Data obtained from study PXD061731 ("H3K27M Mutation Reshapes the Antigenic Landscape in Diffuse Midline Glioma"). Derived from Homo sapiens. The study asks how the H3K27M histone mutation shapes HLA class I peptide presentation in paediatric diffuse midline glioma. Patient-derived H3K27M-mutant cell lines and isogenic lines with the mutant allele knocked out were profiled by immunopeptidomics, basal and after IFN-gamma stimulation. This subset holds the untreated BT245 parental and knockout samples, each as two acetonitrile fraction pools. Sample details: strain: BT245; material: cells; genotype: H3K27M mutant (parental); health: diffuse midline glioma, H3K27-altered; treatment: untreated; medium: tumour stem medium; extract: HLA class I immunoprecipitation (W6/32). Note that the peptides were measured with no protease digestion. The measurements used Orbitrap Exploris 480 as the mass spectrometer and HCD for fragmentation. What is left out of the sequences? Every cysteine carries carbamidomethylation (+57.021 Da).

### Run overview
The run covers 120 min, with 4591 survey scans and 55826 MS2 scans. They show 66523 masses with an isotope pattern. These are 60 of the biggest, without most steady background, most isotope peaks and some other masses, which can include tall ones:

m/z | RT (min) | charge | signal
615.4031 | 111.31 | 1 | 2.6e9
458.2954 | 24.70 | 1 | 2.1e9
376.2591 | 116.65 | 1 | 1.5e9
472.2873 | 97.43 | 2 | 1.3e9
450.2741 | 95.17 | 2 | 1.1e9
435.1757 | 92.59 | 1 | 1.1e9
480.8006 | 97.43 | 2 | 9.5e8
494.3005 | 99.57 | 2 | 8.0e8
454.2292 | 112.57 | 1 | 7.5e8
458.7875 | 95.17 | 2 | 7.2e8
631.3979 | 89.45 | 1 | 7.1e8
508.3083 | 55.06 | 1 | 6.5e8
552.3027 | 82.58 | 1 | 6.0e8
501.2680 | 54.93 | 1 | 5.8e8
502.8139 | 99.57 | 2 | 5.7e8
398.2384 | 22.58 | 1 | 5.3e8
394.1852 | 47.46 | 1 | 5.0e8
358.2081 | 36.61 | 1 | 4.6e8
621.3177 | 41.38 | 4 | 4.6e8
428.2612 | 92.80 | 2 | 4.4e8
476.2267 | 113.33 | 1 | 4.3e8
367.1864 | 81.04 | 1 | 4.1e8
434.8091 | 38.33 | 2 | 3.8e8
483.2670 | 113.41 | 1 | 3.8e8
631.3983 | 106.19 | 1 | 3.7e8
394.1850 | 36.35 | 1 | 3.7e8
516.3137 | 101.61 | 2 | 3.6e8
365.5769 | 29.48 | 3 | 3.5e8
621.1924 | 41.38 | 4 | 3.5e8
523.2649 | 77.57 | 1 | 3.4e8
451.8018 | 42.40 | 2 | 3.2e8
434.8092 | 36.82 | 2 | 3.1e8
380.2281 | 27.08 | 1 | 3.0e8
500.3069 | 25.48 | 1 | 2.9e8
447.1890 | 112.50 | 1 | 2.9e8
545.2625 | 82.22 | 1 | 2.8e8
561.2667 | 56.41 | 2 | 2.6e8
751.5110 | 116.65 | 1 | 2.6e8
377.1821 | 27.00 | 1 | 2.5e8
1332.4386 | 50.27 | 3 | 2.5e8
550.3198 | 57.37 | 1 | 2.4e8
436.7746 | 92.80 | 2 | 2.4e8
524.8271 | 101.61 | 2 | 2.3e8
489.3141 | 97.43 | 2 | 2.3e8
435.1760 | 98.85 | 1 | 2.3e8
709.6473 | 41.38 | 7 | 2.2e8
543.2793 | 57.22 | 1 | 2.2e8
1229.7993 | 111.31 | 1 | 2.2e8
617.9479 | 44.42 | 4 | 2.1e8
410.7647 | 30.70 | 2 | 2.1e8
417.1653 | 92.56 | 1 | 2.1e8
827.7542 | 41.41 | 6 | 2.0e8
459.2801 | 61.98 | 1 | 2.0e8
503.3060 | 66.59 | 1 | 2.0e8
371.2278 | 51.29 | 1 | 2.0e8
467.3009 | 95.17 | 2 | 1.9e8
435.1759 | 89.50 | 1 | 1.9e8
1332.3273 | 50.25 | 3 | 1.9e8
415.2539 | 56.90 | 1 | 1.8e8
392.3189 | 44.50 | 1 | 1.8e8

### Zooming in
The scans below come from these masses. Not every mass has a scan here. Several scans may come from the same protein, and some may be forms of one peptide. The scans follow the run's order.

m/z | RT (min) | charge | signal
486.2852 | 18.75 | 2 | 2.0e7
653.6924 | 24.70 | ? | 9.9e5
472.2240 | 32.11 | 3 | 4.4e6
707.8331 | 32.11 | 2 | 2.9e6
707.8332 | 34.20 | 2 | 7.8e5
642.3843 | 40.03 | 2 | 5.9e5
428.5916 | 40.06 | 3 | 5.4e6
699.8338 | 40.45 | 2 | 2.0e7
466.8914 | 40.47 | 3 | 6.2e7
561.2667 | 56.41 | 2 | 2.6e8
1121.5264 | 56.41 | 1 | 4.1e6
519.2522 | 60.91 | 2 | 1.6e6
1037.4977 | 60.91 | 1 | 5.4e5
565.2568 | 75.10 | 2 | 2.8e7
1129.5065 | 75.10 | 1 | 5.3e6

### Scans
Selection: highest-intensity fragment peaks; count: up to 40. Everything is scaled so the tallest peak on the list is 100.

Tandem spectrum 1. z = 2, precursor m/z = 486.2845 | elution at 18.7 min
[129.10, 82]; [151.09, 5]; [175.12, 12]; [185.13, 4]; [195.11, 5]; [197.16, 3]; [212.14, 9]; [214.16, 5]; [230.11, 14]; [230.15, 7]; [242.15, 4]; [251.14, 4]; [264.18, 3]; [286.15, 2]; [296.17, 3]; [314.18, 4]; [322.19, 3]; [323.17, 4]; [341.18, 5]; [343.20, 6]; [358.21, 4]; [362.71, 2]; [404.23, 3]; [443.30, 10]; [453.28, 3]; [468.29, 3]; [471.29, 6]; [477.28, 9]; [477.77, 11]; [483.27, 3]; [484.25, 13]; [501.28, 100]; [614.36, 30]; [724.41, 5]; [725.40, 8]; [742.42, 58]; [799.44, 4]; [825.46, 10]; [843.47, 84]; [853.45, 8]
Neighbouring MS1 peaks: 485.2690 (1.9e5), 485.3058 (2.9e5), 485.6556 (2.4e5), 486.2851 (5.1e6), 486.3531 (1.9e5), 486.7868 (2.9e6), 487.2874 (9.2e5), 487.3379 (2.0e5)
Best hit: KTQIPTQR [99%]
From: Proteasome subunit alpha type-1 (PSMA1, P25786)
Assigned peaks: 175.12 y1; 212.14 b2-H2O; 214.16 QI-CO internal; 230.11 TQ internal; 230.15 b2; 242.15 QI internal; 251.14 y4²⁺; 286.15 y2-NH3; 341.18 b3-NH3; 343.20 TQI internal; 358.21 b3; 362.71 y6-H2O²⁺; 404.23 y3; 443.30 a4; 453.28 b4-H2O; 471.29 b4; 477.28 parent-H2O²⁺; 477.77 parent-NH3²⁺; 483.27 y4-H2O; 484.25 y4-NH3; 501.28 y4; 614.36 y5; 724.41 y6-H2O; 725.40 y6-NH3; 742.42 y6; 825.46 y7-H2O; 843.47 y7

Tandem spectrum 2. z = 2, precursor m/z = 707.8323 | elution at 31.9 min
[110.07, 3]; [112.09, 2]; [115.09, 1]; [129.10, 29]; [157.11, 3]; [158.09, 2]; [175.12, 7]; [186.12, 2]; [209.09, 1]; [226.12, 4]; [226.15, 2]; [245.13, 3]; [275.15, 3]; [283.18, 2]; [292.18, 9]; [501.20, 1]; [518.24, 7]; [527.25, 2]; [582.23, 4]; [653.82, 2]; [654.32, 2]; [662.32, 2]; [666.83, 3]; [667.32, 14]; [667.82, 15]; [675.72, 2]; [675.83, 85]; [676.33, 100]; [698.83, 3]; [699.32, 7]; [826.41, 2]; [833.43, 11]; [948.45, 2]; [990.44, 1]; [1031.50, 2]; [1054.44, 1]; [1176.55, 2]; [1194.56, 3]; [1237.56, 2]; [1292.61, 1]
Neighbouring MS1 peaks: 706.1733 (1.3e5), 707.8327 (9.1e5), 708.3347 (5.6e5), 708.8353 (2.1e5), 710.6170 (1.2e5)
Best hit: RYM[Oxidation]DAWNTVSR [90%]
From: Mitochondrial import inner membrane translocase subunit Tim13 (TIMM13, Q9Y5L4)
Assigned peaks: 112.09 immonium R-NH3; 157.11 y1-H2O; 158.09 y1-NH3; 175.12 y1; 245.13 y2-NH3; 292.18 a2; 518.24 b4-CH4SO; 582.23 b4; 675.83 parent-CH4SO²⁺; 676.33 parent-CH4SO²⁺+i; 698.83 parent-H2O²⁺; 699.32 parent-NH3²⁺; 833.43 y7; 948.45 y8; 990.44 b8-CH4SO; 1054.44 b8; 1176.55 b10-CH4SO; 1194.56 y10-CH4SO

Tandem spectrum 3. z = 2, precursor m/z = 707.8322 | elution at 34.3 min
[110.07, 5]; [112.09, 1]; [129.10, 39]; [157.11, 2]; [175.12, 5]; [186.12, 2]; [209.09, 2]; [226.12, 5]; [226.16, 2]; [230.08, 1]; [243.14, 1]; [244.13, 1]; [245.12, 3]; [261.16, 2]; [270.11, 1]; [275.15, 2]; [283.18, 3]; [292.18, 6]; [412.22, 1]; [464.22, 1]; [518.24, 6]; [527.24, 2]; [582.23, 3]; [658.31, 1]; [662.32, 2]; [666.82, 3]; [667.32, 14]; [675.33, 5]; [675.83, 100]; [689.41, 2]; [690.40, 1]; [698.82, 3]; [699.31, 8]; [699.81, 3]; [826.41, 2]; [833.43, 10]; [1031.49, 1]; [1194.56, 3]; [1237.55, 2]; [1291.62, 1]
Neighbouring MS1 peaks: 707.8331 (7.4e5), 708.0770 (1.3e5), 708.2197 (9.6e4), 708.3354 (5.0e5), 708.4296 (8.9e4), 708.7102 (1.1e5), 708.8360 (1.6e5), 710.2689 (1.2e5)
Same precursor as scan 2, but 2 min later. Recurring here: scan 2's b4, y1 and y7.
Best hit: RYM[Oxidation]DAWNTVSR [60%]; other [40%]
From: Mitochondrial import inner membrane translocase subunit Tim13 (TIMM13, Q9Y5L4), if the peptide is right
Assigned peaks: 112.09 immonium R-NH3; 157.11 y1-H2O; 175.12 y1; 245.12 y2-NH3; 292.18 a2; 518.24 b4-CH4SO; 582.23 b4; 675.83 parent-CH4SO²⁺; 698.82 parent-H2O²⁺; 699.31 parent-NH3²⁺; 833.43 y7; 1031.49 y9-CH4SO; 1194.56 y10-CH4SO

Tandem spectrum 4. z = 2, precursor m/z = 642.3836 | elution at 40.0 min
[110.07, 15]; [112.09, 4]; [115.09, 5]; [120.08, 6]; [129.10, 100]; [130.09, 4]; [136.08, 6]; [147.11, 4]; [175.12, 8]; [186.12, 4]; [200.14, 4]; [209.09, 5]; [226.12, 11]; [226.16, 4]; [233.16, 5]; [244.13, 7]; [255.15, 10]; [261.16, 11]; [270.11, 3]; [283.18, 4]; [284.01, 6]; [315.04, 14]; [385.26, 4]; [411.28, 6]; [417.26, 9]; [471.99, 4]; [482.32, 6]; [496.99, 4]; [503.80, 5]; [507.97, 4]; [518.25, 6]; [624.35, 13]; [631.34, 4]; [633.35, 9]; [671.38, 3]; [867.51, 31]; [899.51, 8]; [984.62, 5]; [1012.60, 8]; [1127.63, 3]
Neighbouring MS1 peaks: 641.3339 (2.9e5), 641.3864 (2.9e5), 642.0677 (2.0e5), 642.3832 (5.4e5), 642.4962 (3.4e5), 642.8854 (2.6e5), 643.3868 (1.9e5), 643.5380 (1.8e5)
Best hit: LFRPVASQLPR [99%]
From: Prohibitin 1 (PHB1, P35232)
Assigned peaks: 112.09 immonium R-NH3; 120.08 immonium F; 175.12 y1; 233.16 a2; 255.15 y2-NH3; 417.26 b3; 503.80 y9-NH3²⁺; 671.38 y6; 867.51 y8; 899.51 b8; 1012.60 b9

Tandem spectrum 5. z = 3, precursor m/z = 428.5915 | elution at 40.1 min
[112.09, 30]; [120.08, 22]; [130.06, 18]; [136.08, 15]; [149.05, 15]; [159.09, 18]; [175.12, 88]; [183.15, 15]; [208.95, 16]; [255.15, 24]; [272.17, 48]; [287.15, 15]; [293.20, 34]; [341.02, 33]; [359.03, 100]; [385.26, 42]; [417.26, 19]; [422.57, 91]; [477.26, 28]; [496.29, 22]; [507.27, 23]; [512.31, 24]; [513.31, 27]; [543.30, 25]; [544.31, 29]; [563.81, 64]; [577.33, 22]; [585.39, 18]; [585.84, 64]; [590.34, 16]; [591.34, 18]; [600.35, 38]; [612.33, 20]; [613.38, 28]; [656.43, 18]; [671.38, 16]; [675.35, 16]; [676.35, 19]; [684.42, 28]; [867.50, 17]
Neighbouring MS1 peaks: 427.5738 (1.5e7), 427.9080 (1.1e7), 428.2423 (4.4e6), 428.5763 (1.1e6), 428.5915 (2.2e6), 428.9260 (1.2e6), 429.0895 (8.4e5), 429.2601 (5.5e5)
Same neutral mass as scan 4, in a different charge state and at about the same time. Recurring here: scan 4's b3, y1, y6 and y8.
Best hit: LFRPVASQLPR [99%]
From: Prohibitin 1 (PHB1, P35232)
Assigned peaks: 112.09 immonium R-NH3; 120.08 immonium F; 175.12 y1; 255.15 y2-NH3; 272.17 y2; 385.26 y3; 417.26 b3; 496.29 y4-NH3; 512.31 y9²⁺; 513.31 y4; 577.33 y10-NH3²⁺; 585.39 a5; 585.84 y10²⁺; 600.35 y5; 613.38 b5; 656.43 a6; 671.38 y6; 684.42 b6; 867.50 y8

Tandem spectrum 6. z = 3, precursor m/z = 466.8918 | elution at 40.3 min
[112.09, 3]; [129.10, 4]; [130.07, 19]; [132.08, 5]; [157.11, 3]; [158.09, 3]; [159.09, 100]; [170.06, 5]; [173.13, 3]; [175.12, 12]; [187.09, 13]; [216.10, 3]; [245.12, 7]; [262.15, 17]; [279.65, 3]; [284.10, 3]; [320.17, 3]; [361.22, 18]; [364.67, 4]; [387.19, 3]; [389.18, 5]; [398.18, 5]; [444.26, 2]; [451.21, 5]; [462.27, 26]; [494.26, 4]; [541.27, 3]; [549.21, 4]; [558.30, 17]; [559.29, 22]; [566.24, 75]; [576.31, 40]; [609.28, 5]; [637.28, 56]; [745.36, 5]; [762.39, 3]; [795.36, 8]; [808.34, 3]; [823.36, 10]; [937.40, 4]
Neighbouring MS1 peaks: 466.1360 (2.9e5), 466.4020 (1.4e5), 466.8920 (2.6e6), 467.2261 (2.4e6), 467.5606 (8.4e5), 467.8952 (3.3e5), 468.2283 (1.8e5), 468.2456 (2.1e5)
Best hit: RYMDAWNTVSR [99%]
From: Mitochondrial import inner membrane translocase subunit Tim13 (TIMM13, Q9Y5L4)
Assigned peaks: 112.09 immonium R-NH3; 157.11 y1-H2O; 158.09 y1-NH3; 159.09 immonium W; 175.12 y1; 216.10 NT internal; 245.12 y2-NH3; 262.15 y2; 279.65 y5-H2O²⁺; 320.17 b2; 361.22 y3; 444.26 y4-H2O; 451.21 b3; 462.27 y4; 549.21 b4-NH3; 558.30 y5-H2O; 559.29 y5-NH3; 566.24 b4; 576.31 y5; 609.28 a5; 637.28 b5; 745.36 y6-NH3; 762.39 y6; 795.36 a6; 823.36 b6; 937.40 b7

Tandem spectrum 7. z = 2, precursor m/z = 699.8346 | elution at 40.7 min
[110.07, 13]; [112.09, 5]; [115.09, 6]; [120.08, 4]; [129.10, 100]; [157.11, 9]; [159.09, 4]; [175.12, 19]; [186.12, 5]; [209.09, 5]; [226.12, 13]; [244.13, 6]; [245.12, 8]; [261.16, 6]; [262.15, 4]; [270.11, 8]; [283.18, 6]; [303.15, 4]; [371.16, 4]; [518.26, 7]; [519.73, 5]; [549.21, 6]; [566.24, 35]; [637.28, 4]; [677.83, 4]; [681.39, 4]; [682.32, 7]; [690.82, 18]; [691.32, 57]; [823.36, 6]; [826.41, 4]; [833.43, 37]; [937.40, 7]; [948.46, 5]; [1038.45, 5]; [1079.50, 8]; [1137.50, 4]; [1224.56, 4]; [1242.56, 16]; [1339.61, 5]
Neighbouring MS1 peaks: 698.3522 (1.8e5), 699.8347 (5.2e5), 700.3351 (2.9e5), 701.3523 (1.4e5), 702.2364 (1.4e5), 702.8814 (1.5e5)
The same neutral mass as scan 6, in a different charge state and at about the same time. Shared peaks include that scan's b4, b5, b6, b7, y1 and y2.
Best hit: RYMDAWNTVSR [99%]
From: Mitochondrial import inner membrane translocase subunit Tim13 (TIMM13, Q9Y5L4)
Assigned peaks: 112.09 immonium R-NH3; 157.11 y1-H2O; 159.09 immonium W; 175.12 y1; 245.12 y2-NH3; 262.15 y2; 303.15 b2-NH3; 519.73 b8²⁺; 549.21 b4-NH3; 566.24 b4; 637.28 b5; 691.32 parent-NH3²⁺; 823.36 b6; 833.43 y7; 937.40 b7; 948.46 y8; 1038.45 b8; 1079.50 y9; 1224.56 b10; 1242.56 y10

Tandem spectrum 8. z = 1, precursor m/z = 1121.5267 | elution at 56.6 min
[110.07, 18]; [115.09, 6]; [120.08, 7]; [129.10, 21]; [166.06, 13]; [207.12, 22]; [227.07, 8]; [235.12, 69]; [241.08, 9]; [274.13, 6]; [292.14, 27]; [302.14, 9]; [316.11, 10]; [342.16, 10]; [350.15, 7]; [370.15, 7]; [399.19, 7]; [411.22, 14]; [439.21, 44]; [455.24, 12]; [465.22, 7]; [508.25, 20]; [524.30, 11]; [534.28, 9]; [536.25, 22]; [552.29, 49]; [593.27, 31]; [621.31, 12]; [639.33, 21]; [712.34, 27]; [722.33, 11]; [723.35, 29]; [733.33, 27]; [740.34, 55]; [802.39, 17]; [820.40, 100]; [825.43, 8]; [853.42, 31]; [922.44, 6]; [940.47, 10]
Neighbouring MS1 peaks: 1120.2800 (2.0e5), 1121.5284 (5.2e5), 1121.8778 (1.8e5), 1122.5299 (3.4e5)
Best hit: SVDPHGFISY [99%]
From: Mitochondrial import inner membrane translocase subunit TIM50 (TIMM50, Q3ZCQ8)
Assigned peaks: 110.07 immonium H; 120.08 immonium F; 207.12 PH-CO internal; 235.12 PH internal; 292.14 PHG internal; 302.14 b3; 342.16 HGF internal; 350.15 DPH internal; 399.19 b4; 439.21 PHGF internal; 455.24 HGFI internal; 508.25 a5; 536.25 b5; 552.29 PHGFI internal; 593.27 b6; 639.33 PHGFIS internal; 712.34 a7; 722.33 b7-H2O; 723.35 y6; 740.34 b7; 802.39 y7-H2O; 820.40 y7; 825.43 a8; 853.42 b8; 922.44 b9-H2O

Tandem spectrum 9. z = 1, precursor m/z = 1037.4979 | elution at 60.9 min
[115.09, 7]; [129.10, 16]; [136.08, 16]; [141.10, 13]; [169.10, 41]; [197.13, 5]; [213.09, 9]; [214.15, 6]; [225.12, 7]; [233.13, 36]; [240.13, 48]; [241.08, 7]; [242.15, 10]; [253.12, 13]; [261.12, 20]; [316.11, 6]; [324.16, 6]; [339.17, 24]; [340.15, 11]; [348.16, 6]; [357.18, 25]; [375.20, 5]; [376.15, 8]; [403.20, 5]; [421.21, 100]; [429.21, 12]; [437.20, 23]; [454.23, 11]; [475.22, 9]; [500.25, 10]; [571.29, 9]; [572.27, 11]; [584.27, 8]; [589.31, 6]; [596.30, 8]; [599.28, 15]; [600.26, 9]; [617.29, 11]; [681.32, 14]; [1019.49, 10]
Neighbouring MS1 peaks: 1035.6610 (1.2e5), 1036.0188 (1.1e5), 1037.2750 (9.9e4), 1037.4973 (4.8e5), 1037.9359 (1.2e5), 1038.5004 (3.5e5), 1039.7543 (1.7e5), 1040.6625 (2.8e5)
Best hit: QLDPYPAAY [99%]
From: Transcription factor SOX-21 (SOX21, Q9Y651)
Assigned peaks: 136.08 immonium Y; 141.10 PA-CO internal; 169.10 PA internal; 213.09 DP internal; 214.15 a2; 233.13 PY-CO internal; 240.13 PAA internal; 242.15 b2; 253.12 y2; 261.12 PY internal; 324.16 y3; 357.18 b3; 376.15 DPY internal; 403.20 y4-H2O; 421.21 y4; 429.21 PYPA internal; 437.20 b4-NH3; 454.23 b4; 500.25 PYPAA internal; 584.27 y5; 599.28 b5-H2O; 600.26 b5-NH3; 617.29 b5; 681.32 y6; 1019.49 parent-H2O

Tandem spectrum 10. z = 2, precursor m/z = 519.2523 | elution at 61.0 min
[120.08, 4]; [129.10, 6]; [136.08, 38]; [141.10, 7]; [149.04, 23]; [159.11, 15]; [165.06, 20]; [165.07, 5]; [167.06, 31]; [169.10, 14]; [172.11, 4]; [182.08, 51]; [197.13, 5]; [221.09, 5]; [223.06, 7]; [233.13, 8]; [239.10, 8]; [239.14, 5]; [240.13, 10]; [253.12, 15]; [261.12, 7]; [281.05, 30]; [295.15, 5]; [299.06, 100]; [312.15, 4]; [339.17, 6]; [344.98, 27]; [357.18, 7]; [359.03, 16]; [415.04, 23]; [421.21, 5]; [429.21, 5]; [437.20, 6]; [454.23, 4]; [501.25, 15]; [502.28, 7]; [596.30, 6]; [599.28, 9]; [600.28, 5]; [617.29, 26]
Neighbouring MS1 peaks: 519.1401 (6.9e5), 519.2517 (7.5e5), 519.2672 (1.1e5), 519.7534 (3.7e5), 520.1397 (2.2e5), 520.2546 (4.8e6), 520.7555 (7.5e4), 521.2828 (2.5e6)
Same neutral mass as scan 9, at another charge and at about the same time. The peaks in common include that scan's b3, b4, b5, y2 and y4.
Best hit: QLDPYPAAY [99%]
From: Transcription factor SOX-21 (SOX21, Q9Y651)
Assigned peaks: 136.08 immonium Y; 182.08 y1; 240.13 PAA internal; 253.12 y2; 339.17 b3-H2O; 357.18 b3; 421.21 y4; 429.21 PYPA internal; 437.20 b4-NH3; 454.23 b4; 599.28 b5-H2O; 617.29 b5

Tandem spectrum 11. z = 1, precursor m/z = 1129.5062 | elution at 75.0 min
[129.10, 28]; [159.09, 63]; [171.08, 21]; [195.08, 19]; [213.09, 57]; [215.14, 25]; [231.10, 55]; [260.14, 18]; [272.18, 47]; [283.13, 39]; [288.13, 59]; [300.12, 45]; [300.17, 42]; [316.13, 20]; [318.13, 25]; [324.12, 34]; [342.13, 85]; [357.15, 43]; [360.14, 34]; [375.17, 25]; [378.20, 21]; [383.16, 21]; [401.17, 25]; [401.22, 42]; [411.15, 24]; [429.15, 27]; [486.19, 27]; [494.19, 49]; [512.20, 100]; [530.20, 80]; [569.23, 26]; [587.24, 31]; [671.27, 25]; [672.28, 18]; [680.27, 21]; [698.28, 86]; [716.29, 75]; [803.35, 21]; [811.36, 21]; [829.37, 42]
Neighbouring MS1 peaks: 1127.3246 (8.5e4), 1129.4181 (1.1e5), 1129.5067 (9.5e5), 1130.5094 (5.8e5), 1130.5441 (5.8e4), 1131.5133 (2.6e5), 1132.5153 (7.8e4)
Best hit: ETESTWLTY [90%]
From: Brain and acute leukemia cytoplasmic protein (BAALC, Q8WXS3)
Assigned peaks: 159.09 immonium W; 231.10 b2; 283.13 y2; 300.12 TES-H2O internal; 318.13 TES internal; 357.15 STW-H2O internal; 360.14 b3; 375.17 STW internal; 378.20 y3-H2O; 429.15 b4-H2O; 530.20 b5-H2O; 716.29 b6-H2O; 829.37 b7-H2O

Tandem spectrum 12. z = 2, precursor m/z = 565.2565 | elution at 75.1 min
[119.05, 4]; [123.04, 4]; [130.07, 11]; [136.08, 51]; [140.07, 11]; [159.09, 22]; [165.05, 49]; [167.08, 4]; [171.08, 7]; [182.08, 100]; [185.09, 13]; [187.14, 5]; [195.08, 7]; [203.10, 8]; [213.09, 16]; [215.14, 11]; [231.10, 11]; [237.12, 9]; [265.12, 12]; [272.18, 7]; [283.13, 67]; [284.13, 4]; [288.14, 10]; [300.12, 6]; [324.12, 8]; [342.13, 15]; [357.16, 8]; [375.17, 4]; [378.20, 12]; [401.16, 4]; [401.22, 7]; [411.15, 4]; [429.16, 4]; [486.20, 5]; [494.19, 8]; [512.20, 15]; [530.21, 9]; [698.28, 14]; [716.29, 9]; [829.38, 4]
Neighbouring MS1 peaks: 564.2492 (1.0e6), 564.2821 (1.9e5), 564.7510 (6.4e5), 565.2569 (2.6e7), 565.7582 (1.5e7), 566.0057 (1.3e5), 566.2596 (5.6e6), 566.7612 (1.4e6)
Best hit: ETESTWLTY [90%]
From: Brain and acute leukemia cytoplasmic protein (BAALC, Q8WXS3)
Assigned peaks: 136.08 immonium Y; 159.09 immonium W; 182.08 y1; 187.14 LT-CO internal; 203.10 a2; 213.09 b2-H2O; 215.14 LT internal; 231.10 b2; 265.12 y2-H2O; 283.13 y2; 288.14 TW internal; 342.13 b3-H2O; 357.16 STW-H2O internal; 375.17 STW internal; 378.20 y3-H2O; 429.16 b4-H2O; 530.21 b5-H2O; 716.29 b6-H2O; 829.38 b7-H2O

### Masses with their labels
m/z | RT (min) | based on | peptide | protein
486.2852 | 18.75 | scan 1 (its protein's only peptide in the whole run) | KTQIPTQR | PSMA1 (rests on one peptide)
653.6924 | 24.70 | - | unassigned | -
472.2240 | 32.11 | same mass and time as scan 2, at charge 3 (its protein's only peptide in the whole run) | RYM[Oxidation]DAWNTVSR | TIMM13 (rests on one peptide)
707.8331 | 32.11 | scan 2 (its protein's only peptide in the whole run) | RYM[Oxidation]DAWNTVSR | TIMM13 (rests on one peptide)
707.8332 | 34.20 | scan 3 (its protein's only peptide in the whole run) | RYM[Oxidation]DAWNTVSR (uncertain) | TIMM13, if the peptide is right (rests on one peptide)
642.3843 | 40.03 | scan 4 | LFRPVASQLPR | PHB1
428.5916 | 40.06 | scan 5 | LFRPVASQLPR | PHB1
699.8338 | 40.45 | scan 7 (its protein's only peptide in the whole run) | RYMDAWNTVSR | TIMM13 (rests on one peptide)
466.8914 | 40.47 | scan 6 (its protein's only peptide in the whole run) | RYMDAWNTVSR | TIMM13 (rests on one peptide)
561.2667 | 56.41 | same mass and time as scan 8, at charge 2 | SVDPHGFISY | TIMM50
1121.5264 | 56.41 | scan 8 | SVDPHGFISY | TIMM50
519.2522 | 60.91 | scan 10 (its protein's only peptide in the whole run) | QLDPYPAAY | SOX21 (rests on one peptide)
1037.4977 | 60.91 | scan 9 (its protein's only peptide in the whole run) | QLDPYPAAY | SOX21 (rests on one peptide)
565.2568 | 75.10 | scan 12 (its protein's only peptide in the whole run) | ETESTWLTY | BAALC (rests on one peptide)
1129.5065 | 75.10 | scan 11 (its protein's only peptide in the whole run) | ETESTWLTY | BAALC (rests on one peptide)